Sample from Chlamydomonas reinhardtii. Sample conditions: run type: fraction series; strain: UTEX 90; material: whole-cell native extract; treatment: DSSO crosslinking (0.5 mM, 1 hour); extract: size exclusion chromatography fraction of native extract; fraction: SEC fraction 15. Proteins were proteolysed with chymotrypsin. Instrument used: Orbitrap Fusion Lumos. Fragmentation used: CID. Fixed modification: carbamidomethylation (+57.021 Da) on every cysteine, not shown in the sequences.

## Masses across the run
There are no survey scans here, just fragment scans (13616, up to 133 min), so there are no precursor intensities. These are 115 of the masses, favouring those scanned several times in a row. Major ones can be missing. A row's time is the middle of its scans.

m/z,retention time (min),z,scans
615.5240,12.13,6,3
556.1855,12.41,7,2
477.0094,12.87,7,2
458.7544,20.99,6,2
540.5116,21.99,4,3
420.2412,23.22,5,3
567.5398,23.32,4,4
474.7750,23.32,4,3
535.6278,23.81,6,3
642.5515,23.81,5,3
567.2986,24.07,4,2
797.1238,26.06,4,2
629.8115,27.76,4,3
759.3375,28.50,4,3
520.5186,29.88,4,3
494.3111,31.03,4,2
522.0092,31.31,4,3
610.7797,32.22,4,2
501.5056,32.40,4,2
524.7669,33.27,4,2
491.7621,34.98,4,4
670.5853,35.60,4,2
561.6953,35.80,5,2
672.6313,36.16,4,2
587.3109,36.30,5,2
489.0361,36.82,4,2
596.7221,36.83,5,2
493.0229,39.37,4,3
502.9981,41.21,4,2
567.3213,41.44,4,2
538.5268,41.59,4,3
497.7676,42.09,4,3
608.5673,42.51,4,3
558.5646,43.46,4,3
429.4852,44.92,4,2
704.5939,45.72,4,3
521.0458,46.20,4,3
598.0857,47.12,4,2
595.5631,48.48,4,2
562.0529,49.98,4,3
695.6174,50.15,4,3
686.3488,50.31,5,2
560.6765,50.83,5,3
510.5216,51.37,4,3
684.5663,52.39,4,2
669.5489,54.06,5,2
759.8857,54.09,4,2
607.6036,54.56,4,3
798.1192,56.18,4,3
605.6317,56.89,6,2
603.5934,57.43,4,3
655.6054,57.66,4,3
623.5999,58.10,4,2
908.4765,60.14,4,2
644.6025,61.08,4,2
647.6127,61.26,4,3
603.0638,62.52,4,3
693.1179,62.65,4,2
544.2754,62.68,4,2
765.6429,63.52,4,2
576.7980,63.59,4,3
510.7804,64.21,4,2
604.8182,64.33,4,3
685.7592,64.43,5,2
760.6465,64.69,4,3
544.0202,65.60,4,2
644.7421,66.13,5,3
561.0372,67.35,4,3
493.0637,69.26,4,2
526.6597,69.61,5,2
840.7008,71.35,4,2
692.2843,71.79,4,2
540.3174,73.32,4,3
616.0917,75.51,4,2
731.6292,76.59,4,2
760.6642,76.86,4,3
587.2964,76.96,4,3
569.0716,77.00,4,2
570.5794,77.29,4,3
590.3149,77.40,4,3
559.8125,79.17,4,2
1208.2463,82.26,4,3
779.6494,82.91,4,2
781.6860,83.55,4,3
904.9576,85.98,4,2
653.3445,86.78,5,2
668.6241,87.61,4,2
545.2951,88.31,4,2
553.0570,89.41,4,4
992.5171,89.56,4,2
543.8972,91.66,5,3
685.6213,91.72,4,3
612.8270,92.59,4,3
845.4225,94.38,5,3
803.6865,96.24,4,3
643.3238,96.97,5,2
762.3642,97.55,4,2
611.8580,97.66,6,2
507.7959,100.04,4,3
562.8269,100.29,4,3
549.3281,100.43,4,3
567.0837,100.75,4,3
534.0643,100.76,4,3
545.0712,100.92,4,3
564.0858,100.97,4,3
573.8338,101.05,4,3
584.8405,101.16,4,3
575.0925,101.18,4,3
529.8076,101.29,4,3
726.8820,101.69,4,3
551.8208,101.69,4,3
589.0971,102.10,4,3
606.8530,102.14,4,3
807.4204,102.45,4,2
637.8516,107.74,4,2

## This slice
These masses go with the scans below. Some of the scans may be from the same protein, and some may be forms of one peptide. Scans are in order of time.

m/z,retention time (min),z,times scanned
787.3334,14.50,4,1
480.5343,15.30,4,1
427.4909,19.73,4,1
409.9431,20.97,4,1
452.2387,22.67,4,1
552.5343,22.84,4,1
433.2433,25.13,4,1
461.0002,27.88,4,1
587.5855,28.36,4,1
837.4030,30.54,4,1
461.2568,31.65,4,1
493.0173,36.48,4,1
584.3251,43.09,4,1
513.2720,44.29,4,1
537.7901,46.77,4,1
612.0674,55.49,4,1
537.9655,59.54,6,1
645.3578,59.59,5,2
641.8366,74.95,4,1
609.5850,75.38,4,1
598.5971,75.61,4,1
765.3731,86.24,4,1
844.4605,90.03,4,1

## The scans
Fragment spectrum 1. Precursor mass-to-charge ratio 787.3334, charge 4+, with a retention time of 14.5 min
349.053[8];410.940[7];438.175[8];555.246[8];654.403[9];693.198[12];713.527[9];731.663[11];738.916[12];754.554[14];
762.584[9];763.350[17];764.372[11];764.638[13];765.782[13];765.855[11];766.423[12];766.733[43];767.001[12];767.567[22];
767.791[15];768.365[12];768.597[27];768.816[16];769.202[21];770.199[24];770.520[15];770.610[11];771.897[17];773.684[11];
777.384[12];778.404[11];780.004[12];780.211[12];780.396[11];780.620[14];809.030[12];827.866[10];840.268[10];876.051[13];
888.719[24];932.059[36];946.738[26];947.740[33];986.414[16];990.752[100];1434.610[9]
Peaks accounted for: no assignments
Interpretation: no reliable match

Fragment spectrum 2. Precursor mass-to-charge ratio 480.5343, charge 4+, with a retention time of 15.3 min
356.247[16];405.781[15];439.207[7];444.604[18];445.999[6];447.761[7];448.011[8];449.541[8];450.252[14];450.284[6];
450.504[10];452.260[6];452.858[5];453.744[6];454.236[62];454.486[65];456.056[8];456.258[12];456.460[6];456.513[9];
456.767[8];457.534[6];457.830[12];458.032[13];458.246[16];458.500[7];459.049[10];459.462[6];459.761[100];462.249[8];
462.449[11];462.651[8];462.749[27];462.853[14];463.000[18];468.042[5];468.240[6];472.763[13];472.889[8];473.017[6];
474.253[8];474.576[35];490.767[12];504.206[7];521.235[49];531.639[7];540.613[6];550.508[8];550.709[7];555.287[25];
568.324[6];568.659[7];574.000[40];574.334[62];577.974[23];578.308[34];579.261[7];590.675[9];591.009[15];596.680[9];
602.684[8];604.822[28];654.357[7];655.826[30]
Peaks accounted for:
490.767	y9++
555.287	y10++ +E
604.822	y11++ +V
654.357	y12++ +V
574.000	y16+++
356.247	b7++
405.781	b8++ +V
596.680	b17+++
453.744	y8-NH3++
574.334	y16+++ 13C
Interpretation: AKKGKVVVEGVNQGQKHL 90%
Protein: KOW domain-containing protein (CHLRE_16g652550v5, A8J9D9)

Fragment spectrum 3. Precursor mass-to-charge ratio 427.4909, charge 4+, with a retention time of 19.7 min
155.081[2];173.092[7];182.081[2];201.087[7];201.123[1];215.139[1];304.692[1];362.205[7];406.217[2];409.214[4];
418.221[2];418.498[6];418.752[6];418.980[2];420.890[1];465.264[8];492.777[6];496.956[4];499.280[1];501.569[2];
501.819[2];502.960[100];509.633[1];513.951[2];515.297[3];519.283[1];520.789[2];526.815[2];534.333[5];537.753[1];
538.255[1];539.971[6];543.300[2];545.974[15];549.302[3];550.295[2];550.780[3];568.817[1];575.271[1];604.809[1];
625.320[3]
Peaks accounted for:
182.081	y1+ +Y
304.692	y5++
362.205	y6++ +D
519.283	y9++ +GKE
568.817	y10++ +V
465.264	y12+++ +TR
502.960	y13+++ +L
545.974	y14+++ +E
201.087	b2+ +AE
492.777	b9++
550.295	b10++ +D
173.092	a2+
215.139	internal LT
Interpretation: AELTRVGKEDKLKGY 99%
Protein: Long-chain-fatty-acid--CoA ligase (CHLRE_13g566650v5, A0A2K3CZB0)

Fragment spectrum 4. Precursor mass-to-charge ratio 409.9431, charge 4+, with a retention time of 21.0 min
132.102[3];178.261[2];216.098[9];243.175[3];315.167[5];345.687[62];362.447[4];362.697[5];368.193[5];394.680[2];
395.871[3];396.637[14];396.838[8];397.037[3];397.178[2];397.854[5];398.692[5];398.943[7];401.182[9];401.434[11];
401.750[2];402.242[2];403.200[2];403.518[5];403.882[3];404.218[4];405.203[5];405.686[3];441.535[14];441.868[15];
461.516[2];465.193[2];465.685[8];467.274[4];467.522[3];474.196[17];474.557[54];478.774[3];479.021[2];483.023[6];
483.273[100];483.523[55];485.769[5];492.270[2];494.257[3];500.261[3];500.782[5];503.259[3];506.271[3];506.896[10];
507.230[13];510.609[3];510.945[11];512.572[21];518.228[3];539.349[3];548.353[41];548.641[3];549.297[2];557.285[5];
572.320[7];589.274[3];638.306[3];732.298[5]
Peaks accounted for:
345.687	y6++
403.200	y7++ +D
518.228	y9++ +DD
397.854	y10+++ +R
441.535	y11+++ +M
474.557	y12+++ +V
512.572	y13+++ +N
216.098	b2+ +TN
315.167	b3+ +V
474.196	b8++
465.193	b8-H2O++
465.685	b8-NH3++
405.686	prec-NH3++++
441.868	y11+++ 13C
Interpretation: TNVMRDDDGRSKGW 99%
Protein: Gbp1p (GBP1, Q39568)

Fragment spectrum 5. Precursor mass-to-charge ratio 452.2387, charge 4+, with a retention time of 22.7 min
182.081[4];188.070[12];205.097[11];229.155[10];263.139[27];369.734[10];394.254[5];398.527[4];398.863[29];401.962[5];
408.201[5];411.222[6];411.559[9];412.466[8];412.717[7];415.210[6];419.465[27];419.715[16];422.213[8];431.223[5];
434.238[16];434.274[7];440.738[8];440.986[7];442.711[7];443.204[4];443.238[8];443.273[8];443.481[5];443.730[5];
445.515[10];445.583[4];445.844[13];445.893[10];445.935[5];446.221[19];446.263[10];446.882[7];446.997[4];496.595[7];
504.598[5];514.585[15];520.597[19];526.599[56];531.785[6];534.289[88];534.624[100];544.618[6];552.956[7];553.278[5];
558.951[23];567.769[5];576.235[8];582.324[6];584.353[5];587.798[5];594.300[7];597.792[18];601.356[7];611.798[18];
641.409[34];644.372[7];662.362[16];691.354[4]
Peaks accounted for:
229.155	y2+ +PL
526.599	b15+++
558.951	b16+++ +P
412.717	b8-H2O++
Interpretation: SNTPRTKGGLGGCKYPL 60%
Protein: Peroxiredoxin (CHLRE_02g114600v5, A8I2V3), if the peptide is right

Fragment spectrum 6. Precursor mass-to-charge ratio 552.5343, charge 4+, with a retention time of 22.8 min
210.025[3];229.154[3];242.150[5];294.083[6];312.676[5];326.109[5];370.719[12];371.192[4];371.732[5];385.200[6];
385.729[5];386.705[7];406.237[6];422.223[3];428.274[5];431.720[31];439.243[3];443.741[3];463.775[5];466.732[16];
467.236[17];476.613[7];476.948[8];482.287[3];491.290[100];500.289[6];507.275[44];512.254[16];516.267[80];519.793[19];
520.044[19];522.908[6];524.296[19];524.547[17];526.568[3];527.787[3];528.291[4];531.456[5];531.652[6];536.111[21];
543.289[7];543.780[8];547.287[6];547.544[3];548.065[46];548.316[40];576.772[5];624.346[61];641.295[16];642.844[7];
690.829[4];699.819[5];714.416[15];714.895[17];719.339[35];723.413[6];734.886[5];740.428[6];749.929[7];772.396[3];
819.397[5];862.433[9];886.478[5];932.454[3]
Peaks accounted for:
576.772	y9++
641.295	y10++ +E
690.829	y11++ +V
719.339	y12++ +G
819.397	y14++ +SI
385.729	b7++
463.775	b9++ +GV
528.291	b10++ +E
Interpretation: GKRLDSIGVENTEENRRAY 90%
Protein: Fructose-bisphosphate aldolase 1, chloroplastic (ALDCHL, Q42690)

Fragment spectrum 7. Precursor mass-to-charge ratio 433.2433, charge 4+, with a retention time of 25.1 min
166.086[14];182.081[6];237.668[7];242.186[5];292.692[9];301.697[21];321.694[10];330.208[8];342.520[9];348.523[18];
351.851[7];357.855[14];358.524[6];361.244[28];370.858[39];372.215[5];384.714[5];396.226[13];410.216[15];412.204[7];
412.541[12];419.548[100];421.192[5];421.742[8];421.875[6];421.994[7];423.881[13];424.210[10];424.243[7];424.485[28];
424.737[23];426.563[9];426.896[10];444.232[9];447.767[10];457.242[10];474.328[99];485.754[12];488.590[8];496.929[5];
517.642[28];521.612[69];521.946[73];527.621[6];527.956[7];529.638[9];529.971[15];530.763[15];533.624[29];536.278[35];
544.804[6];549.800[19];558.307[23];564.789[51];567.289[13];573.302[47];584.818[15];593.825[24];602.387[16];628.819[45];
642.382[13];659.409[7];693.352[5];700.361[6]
Peaks accounted for:
361.244	y3+ +KTL
474.328	y4+ +I
237.668	y4++
602.387	y5+ +Q
301.697	y5++
659.409	y6+ +G
330.208	y6++
496.929	y13+++
242.186	b2+ +LK
485.754	b8++
536.278	b9++ +T
357.855	b9+++
564.789	b10++ +G
628.819	b11++ +Q
419.548	b11+++
457.242	b12+++ +I
533.624	b14+++ +KT
292.692	y5-H2O++
642.382	y6-NH3+
321.694	y6-NH3++
372.215	y7-NH3++
Interpretation: LKPKMENETGQIKTL 99%
Protein: KOW domain-containing protein (CHLRE_16g652550v5, A8J9D9)

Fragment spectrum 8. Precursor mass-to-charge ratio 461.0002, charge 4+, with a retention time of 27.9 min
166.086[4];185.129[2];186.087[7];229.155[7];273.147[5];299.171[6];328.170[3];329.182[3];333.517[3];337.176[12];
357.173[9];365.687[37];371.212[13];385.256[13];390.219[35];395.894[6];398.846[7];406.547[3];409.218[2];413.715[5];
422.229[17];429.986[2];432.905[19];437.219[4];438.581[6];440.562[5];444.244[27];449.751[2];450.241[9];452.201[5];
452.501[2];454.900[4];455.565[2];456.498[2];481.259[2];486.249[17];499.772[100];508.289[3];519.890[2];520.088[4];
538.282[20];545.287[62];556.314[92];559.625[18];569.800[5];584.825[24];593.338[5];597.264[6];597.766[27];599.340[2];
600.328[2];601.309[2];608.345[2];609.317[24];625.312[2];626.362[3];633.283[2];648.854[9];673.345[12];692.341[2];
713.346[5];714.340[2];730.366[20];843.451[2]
Peaks accounted for:
229.155	y2+ +PL
385.256	y3+ +R
545.287	y4+ +C
273.147	y4++
673.345	y5+ +Q
337.176	y5++
730.366	y6+ +G
365.687	y6++
843.451	y7+ +I
422.229	y7++
450.241	b8++
499.772	b9++ +V
333.517	b9+++
556.314	b10++ +I
371.212	b10+++
584.825	b11++ +G
390.219	b11+++
648.854	b12++ +Q
432.905	b12+++
486.249	b13+++ +C
538.282	b14+++ +R
713.346	y6-NH3+
357.173	y6-NH3++
413.715	y7-NH3++
456.498	prec-H2O++++
186.087	internal GQ
299.171	internal IGQ
Interpretation: RVREGDSVVIGQCRPL 90%
Protein: Small ribosomal subunit protein uS17 N-terminal domain-containing protein (CHLRE_12g514500v5, A8JHC3)

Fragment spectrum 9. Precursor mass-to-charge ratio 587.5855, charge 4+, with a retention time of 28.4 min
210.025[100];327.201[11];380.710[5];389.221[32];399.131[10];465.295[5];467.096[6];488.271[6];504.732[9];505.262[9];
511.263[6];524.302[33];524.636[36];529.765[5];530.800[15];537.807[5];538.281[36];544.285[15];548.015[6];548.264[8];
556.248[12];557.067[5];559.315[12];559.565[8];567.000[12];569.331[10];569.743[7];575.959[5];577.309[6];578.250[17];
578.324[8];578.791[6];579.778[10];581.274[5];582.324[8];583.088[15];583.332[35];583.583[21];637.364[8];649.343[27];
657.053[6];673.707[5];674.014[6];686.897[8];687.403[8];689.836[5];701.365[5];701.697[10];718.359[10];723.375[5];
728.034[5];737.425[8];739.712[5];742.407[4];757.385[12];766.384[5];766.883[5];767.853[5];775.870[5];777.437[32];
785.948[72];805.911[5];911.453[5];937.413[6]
Peaks accounted for:
637.364	y11++
686.897	y12++ +V
737.425	y13++ +T
785.948	y14++ +P
524.302	y14+++
567.000	y15+++ +K
649.343	b5+
777.437	b6+ +K
389.221	b6++
488.271	b8++ +PT
537.807	b9++ +V
578.324	y10-NH3++
380.710	b6-NH3++
583.088	prec-H2O++++
583.332	prec-NH3++++
327.201	internal KPT
524.636	y14+++ 13C
583.583	prec-NH3++++ 13C
687.403	y12++ 13C
Interpretation: SRYNKKPTVTSREIQTAVRL 90%
Protein: Histone H2B.3 (P54346) (or a close relative)

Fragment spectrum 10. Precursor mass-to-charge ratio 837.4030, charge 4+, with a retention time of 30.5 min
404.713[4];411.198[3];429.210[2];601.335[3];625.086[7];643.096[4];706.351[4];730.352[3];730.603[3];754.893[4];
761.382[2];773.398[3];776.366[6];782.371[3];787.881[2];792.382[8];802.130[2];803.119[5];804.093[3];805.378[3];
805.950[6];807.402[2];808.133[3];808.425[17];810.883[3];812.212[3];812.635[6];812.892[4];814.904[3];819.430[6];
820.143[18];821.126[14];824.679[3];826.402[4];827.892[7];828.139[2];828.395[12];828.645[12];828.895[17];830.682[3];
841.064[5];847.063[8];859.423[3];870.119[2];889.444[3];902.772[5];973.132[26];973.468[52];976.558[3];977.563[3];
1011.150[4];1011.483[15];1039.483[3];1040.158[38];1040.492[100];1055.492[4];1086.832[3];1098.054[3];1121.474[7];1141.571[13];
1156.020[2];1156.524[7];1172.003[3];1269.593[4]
Peaks accounted for:
808.425	y7+
404.713	y7++
754.893	y13++
889.444	y16++ +PGD
826.402	y22+++
859.423	y23+++ +V
973.132	y26+++ +PDE
1011.150	y27+++ +N
1040.158	y28+++ +S
429.210	b4+
1269.593	b23++
411.198	b4-H2O+
973.468	y26+++ 13C
1011.483	y27+++ 13C
1040.492	y28+++ 13C
Interpretation: VQSNPDEVCPAGWKPGDKTMKPDPKGSKEY isolated at M+1 90%
Protein: Peroxiredoxin (thioredoxin peroxidase, Q9FE86)

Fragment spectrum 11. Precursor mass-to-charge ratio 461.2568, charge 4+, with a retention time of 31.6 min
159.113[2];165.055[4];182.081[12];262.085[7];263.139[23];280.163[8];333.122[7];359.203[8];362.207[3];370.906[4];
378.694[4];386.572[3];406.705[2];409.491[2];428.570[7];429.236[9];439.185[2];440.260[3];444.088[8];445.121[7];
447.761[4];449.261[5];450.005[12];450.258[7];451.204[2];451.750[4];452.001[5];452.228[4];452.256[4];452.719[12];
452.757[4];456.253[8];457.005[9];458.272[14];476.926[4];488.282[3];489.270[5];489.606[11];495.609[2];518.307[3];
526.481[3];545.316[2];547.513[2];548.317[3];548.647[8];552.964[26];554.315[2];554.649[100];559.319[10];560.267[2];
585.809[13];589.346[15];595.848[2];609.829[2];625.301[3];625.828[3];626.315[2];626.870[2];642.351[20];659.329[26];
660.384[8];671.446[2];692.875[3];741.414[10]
Peaks accounted for: no assignments
Interpretation: unknown

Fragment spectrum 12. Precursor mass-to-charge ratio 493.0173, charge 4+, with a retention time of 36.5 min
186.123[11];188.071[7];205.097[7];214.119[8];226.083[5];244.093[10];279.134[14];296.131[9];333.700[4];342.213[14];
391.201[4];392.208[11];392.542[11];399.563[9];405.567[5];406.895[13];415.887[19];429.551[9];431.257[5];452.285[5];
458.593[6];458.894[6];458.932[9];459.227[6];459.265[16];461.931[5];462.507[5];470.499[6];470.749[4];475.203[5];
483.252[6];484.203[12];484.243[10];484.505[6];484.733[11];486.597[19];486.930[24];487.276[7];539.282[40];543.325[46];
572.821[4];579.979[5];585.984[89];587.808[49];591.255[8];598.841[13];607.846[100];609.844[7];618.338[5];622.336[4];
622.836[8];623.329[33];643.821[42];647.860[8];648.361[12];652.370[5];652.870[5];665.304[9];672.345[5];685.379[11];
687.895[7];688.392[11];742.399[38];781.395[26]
Peaks accounted for:
643.821	y13++
429.551	y13+++
585.984	y17+++
214.119	b2+ +NV
342.213	b6++
392.208	y7-NH3++
470.749	y9-H2O++
333.700	b6-NH3++
186.123	a2+
Interpretation: NVLRVTPSGSSAKKGFSSF 60%
Protein: Small ribosomal subunit protein uS17 N-terminal domain-containing protein (CHLRE_12g514500v5, A8JHC3), if the peptide is right

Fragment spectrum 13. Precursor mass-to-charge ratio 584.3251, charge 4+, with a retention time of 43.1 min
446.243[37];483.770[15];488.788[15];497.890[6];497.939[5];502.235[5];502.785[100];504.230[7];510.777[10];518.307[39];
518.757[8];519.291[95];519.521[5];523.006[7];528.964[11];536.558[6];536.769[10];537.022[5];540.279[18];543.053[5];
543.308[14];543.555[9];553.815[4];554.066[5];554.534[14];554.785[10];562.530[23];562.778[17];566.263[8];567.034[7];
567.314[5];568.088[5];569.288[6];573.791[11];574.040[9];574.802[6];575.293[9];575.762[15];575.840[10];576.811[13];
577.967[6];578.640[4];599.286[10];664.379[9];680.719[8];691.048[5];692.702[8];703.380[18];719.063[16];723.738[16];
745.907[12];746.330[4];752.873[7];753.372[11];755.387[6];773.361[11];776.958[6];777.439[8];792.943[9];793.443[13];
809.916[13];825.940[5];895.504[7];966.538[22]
Peaks accounted for: no assignments
Interpretation: not identified

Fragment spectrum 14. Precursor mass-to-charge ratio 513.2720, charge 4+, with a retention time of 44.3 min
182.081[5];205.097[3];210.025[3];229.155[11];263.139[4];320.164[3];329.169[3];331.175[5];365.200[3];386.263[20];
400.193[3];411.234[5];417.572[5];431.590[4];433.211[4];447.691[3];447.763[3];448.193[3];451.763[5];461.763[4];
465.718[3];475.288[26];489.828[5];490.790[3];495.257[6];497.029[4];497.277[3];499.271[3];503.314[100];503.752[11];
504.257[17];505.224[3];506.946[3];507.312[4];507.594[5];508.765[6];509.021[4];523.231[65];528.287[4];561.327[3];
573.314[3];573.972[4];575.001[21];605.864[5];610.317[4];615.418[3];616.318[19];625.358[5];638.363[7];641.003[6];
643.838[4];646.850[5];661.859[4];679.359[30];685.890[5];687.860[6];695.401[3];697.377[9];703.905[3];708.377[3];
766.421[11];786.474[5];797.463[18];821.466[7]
Peaks accounted for:
503.314	y8++
646.850	y11++ +GDD
697.377	y12++ +T
400.193	b3+ +RNE
528.287	b4+ +K
329.169	b5++ +E
465.718	b8++ +TGD
523.231	b9++ +D
320.164	b5-H2O++
508.765	prec-H2O++++
509.021	prec-NH3++++
Interpretation: RNEKETGDDIRLSTRLF 90%
Protein: Golgi apparatus protein 1 (CHLRE_01g005050v5, A8JFZ2)

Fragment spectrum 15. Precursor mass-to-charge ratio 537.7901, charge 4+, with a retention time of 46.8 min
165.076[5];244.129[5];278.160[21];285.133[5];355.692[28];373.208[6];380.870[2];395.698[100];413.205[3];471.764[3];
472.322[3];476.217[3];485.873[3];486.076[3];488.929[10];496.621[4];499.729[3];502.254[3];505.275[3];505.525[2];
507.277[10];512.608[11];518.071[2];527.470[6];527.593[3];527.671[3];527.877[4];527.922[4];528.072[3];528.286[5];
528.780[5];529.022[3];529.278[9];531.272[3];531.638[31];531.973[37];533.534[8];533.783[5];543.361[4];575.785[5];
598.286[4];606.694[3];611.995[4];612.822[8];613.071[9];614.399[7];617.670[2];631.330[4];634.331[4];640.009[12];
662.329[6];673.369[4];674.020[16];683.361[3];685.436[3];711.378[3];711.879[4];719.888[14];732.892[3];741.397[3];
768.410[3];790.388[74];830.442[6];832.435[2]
Peaks accounted for:
355.692	y5++
413.205	y6++ +D
575.785	y9++ +PID
768.410	y13++
512.608	y13+++
611.995	y16+++ +VQA
674.020	y17+++ +W
719.888	b13++
711.378	b13-NH3++
533.534	prec-NH3++++
533.783	prec-NH3++++ 13C
711.879	b13-NH3++ 13C
Interpretation: KWVQATGKVPIDDMRRTF 90%
Protein: Phosphoribosylformylglycinamidine cyclo-ligase (CHLRE_07g318750v5, A8I6R4)

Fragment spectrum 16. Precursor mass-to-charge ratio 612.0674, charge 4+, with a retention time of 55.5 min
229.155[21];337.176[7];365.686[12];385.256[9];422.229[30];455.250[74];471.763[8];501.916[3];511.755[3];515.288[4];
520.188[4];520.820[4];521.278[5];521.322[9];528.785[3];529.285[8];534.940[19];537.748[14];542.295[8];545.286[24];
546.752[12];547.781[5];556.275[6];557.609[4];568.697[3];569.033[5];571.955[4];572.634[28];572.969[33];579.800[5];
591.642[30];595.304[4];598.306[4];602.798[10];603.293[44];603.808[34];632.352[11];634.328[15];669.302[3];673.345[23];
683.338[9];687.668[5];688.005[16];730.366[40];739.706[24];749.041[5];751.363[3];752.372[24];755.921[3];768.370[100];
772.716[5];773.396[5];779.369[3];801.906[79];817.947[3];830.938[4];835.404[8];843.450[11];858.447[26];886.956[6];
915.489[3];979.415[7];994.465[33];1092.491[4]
Relative to scan 8, this peptide measures about 604.27 Da heavier. Shared peaks include scan 8's y3+, y4+, y5+, y5++, y6+, y6++, y7+ and y7++. Moved by the same mass, divided by the ion's charge: that scan's b8++ to 752.372 (b13++ here), b9++ to 801.906 (b14++ here), b9+++ to 534.940 (b14+++ here), b10++ to 858.447 (b15++ here), b10+++ to 572.634 (b15+++ here).
Peaks accounted for:
229.155	y2+ +PL
385.256	y3+ +R
545.286	y4+ +C
673.345	y5+ +Q
337.176	y5++
730.366	y6+ +G
365.686	y6++
843.450	y7+ +I
422.229	y7++
471.763	y8++ +V
752.372	b13++
501.916	b13+++
801.906	b14++ +V
534.940	b14+++
858.447	b15++ +I
572.634	b15+++
886.956	b16++ +G
591.642	b16+++
634.328	b17+++ +Q
687.668	b18+++ +C
739.706	b19+++ +R
572.969	b15+++ 13C
Interpretation: ISPCFRVREGDSVVIGQCRPL 90%
Protein: Small ribosomal subunit protein uS17 N-terminal domain-containing protein (CHLRE_12g514500v5, A8JHC3)

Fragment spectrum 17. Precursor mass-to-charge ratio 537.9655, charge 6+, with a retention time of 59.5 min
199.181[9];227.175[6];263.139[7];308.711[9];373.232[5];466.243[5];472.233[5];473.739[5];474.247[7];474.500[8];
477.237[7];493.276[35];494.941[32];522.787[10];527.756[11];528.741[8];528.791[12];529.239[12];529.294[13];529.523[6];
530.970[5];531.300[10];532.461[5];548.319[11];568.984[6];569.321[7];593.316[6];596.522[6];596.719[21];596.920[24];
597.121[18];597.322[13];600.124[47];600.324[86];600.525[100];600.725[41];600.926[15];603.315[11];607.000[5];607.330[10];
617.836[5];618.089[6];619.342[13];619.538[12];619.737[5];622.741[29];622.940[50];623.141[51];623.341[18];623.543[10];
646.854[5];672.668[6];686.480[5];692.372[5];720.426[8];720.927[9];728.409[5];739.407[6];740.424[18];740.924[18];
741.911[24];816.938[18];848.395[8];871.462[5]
Peaks accounted for:
308.711	y5++
373.232	y6++ +E
739.407	y13++
493.276	y13+++
530.970	y14+++ +L
568.984	y15+++ +N
607.000	y16+++ +N
227.175	b2+ +II
816.938	b15++
199.181	a2+
569.321	y15+++ 13C
607.330	y16+++ 13C
Interpretation: IIDKEGVVQHATINNLAFGRSVDETKRVL 90%
Protein: Peroxiredoxin (thioredoxin peroxidase, Q9FE86)

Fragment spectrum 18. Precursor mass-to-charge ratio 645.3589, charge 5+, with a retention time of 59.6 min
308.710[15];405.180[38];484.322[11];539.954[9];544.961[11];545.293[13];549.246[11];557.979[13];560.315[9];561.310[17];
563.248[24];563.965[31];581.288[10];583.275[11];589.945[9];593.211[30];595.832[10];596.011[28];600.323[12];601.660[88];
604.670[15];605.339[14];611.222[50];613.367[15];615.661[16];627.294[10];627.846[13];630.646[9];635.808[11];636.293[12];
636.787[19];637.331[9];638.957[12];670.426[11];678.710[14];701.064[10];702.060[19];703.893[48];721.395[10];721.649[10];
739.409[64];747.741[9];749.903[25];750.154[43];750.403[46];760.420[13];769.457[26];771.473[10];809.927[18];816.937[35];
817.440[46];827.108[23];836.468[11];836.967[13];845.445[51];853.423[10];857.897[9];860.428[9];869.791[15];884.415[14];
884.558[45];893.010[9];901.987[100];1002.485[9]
Same neutral mass as scan 17, in a different charge state and at about the same time. Shared peaks include scan 17's b15++, y5++ and y13++.
Peaks accounted for:
308.710	y5++
703.893	y12++
739.409	y13++ +A
702.060	y19+++
747.741	y20+++ +H
560.315	b10++
595.832	b11++ +A
816.937	b15++
544.961	b15+++
869.791	b24+++
545.293	b15+++ 13C
817.440	b15++ 13C
Interpretation: IIDKEGVVQHATINNLAFGRSVDETKRVL 90%
Protein: Peroxiredoxin (thioredoxin peroxidase, Q9FE86)

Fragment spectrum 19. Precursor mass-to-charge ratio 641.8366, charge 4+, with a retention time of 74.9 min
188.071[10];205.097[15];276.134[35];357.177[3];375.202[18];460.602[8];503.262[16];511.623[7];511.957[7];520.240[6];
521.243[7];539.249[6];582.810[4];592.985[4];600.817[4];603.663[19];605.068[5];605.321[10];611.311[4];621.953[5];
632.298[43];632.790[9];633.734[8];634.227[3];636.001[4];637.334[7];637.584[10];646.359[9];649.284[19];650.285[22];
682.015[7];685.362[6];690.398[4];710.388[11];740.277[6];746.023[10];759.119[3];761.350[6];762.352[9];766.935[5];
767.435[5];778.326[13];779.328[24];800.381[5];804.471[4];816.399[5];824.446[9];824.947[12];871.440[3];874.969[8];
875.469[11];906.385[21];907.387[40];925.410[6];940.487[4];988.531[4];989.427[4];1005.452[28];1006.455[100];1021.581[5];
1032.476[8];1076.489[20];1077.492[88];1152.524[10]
Peaks accounted for:
637.334	y5+
646.359	y10++
710.388	y11++ +Q
766.935	y12++ +I
511.623	y12+++
824.446	y13++ +D
874.969	y14++ +T
940.487	y15++ +M
685.362	b6+
816.399	b7+ +M
1032.476	b9+ +TD
637.584	prec-NH3++++
511.957	y12+++ 13C
767.435	y12++ 13C
824.947	y13++ 13C
875.469	y14++ 13C
Interpretation: ALRESQMTDIQKQIREDVTRF 90%
Protein: Thylakoid membrane protein (CHLRE_16g665250v5, A8JF87)

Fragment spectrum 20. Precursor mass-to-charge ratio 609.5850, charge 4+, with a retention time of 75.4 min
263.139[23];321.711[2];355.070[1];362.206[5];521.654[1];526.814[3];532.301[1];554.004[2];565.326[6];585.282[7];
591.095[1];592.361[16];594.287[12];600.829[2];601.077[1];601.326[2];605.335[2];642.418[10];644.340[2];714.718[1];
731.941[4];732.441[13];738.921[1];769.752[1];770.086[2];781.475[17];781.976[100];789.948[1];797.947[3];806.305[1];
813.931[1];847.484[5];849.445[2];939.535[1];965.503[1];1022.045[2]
Peaks accounted for:
738.921	y13++
769.752	y22+++
263.139	b8+++
965.503	b19++
1022.045	b20++ +L
714.718	b21+++ +V
605.335	prec-NH3++++
770.086	y22+++ 13C
Interpretation: KSRSAAGEATEALRITSAELVKF 90%
Protein: acetyl-CoA carboxytransferase (CHLRE_12g519100v5, A8J646)

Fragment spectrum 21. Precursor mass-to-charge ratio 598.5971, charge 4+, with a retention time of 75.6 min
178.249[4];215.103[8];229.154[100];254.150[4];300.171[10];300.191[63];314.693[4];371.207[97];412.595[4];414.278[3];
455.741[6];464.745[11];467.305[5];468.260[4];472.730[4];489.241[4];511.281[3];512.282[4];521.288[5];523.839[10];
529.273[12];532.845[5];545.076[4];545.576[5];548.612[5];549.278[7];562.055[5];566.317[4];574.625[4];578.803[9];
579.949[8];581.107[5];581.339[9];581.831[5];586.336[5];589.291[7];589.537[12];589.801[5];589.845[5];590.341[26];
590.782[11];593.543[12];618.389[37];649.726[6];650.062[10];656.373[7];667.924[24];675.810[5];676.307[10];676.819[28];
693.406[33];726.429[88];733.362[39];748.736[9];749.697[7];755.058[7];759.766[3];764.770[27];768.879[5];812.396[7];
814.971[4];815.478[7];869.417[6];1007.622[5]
Peaks accounted for:
229.154	y2+ +PL
618.389	y12++
412.595	y12+++
667.924	y13++ +V
649.726	y18+++
693.406	y19+++ +M
726.429	y20+++ +V
545.076	y20++++
764.770	y21+++ +D
215.103	b2+ +VD
472.730	b8++
529.273	b9++ +I
578.803	b10++ +V
812.396	b7-H2O+
254.150	internal VPG
650.062	y18+++ 13C
Interpretation: VDVMKEQNIVPGIKVDKGLVPL 90%
Protein: Fructose-bisphosphate aldolase 1, chloroplastic (ALDCHL, Q42690)

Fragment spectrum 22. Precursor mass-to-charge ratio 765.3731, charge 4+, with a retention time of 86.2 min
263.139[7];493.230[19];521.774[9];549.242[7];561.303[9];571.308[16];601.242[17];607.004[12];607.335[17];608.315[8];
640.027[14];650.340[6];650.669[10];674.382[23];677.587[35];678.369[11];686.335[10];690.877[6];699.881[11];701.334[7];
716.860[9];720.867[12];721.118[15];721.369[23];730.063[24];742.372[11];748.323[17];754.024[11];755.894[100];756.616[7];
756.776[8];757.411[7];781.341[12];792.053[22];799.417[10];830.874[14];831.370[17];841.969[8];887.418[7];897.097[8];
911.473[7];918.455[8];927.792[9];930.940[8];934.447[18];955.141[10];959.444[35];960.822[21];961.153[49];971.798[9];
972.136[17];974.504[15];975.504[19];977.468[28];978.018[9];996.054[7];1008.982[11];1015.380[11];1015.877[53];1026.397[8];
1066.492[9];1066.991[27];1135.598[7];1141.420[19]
Peaks accounted for:
549.242	y4+
1026.397	y8+
1141.420	y9+ +D
781.341	y13++
830.874	y14++ +V
887.418	y15++ +I
930.940	y16++ +S
959.444	y17++ +G
1008.982	y18++ +V
1066.492	y19++ +D
754.024	y20+++ +K
934.447	y25+++
977.468	y26+++ +E
686.335	b6+
799.417	b7+ +L
521.774	b9++ +KD
571.308	b10++ +V
699.881	b13++ +GSI
607.004	b17+++
640.027	b18+++ +V
678.369	b19+++ +D
927.792	b25+++
960.822	b26+++ +V
690.877	b13-H2O++
607.335	b17+++ 13C
831.370	y14++ 13C
961.153	b26+++ 13C
Interpretation: KELGEELKDVGSIVIAHVDCTTDRDVC 99%
Protein: Uncharacterized protein (CHLRE_16g692751v5, A8JBH7)

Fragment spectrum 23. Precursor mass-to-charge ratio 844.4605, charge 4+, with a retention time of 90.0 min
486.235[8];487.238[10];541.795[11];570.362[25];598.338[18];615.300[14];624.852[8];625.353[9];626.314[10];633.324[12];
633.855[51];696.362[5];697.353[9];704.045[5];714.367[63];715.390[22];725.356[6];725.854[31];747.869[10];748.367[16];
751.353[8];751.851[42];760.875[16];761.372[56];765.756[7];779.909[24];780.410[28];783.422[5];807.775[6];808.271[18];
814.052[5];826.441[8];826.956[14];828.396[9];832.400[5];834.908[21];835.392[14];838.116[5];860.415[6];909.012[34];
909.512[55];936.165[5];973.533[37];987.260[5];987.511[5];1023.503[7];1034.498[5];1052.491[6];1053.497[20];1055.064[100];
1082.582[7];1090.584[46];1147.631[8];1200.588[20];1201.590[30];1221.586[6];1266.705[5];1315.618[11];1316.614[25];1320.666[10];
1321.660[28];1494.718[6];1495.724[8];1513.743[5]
Peaks accounted for:
909.012	y18++
973.533	y19++ +E
1055.064	y20++ +Y
1090.584	y21++ +A
570.362	b6+
1082.582	b12+
541.795	b12++
598.338	b13++ +L
1266.705	b14+ +A
633.855	b14++
715.390	b15++ +Y
779.909	b16++ +E
1147.631	b24++
624.852	b14-H2O++
625.353	b14-H2O++ 13C
780.410	b16++ 13C
909.512	y18++ 13C
Interpretation: KASIGIPGTADALAYEPVQGAIAVSTSDGKVKIF 60%
Protein: V-SNARE coiled-coil homology domain-containing protein (CHLRE_12g558250v5, A0A2K3D5P0), if the peptide is right

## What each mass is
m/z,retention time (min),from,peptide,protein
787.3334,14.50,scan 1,unlabelled,-
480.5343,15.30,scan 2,AKKGKVVVEGVNQGQKHL,KOW domain-containing protein (A8J9D9)
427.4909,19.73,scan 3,AELTRVGKEDKLKGY,Long-chain-fatty-acid--CoA ligase (A0A2K3CZB0)
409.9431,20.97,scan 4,TNVMRDDDGRSKGW,GBP1
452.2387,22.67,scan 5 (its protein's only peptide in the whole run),SNTPRTKGGLGGCKYPL (uncertain),"Peroxiredoxin (A8I2V3), if the peptide is right (rests on one peptide)"
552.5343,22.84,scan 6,GKRLDSIGVENTEENRRAY,ALDCHL
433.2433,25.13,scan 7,LKPKMENETGQIKTL,KOW domain-containing protein (A8J9D9)
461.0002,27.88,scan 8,RVREGDSVVIGQCRPL,Small ribosomal subunit protein uS17 N-terminal domain-containing protein (A8JHC3)
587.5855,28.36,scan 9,SRYNKKPTVTSREIQTAVRL,Histone H2B.3 (P54346) (or a close relative)
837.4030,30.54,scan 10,VQSNPDEVCPAGWKPGDKTMKPDPKGSKEY isolated at M+1,thioredoxin peroxidase
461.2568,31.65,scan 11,unlabelled,-
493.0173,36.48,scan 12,NVLRVTPSGSSAKKGFSSF (uncertain),"Small ribosomal subunit protein uS17 N-terminal domain-containing protein (A8JHC3), if the peptide is right"
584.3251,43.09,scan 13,unlabelled,-
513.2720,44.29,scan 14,RNEKETGDDIRLSTRLF,Golgi apparatus protein 1 (A8JFZ2)
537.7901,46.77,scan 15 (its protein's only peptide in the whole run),KWVQATGKVPIDDMRRTF,Phosphoribosylformylglycinamidine cyclo-ligase (A8I6R4) (rests on one peptide)
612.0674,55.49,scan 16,ISPCFRVREGDSVVIGQCRPL,Small ribosomal subunit protein uS17 N-terminal domain-containing protein (A8JHC3)
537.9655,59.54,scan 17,IIDKEGVVQHATINNLAFGRSVDETKRVL,thioredoxin peroxidase
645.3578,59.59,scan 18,IIDKEGVVQHATINNLAFGRSVDETKRVL,thioredoxin peroxidase
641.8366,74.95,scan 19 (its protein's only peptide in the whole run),ALRESQMTDIQKQIREDVTRF,Thylakoid membrane protein (A8JF87) (rests on one peptide)
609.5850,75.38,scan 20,KSRSAAGEATEALRITSAELVKF,acetyl-CoA carboxytransferase (A8J646)
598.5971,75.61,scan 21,VDVMKEQNIVPGIKVDKGLVPL,ALDCHL
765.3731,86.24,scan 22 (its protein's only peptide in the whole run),KELGEELKDVGSIVIAHVDCTTDRDVC,Uncharacterized protein (A8JBH7) (rests on one peptide)
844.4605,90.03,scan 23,KASIGIPGTADALAYEPVQGAIAVSTSDGKVKIF (uncertain),"V-SNARE coiled-coil homology domain-containing protein (A0A2K3D5P0), if the peptide is right"

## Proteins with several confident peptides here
- Scans 2 and 7: 2 peptides of KOW domain-containing protein (CHLRE_16g652550v5, A8J9D9). These scans cover residues 95-126 of its 170 residues.
- Scans 6 and 21: 2 peptides of Fructose-bisphosphate aldolase 1, chloroplastic (ALDCHL, Q42690). These scans cover residues 59-77 and 112-133 of its 377 residues.
- Scans 8 and 16: 2 peptides of Small ribosomal subunit protein uS17 N-terminal domain-containing protein (CHLRE_12g514500v5, A8JHC3). These scans cover residues 111-131 of its 156 residues. Scan 12 may belong here too.
- Scans 10, 17 and 18: 2 peptides of Peroxiredoxin (thioredoxin peroxidase, Q9FE86). These scans cover residues 168-196 and 202-231 of its 235 residues.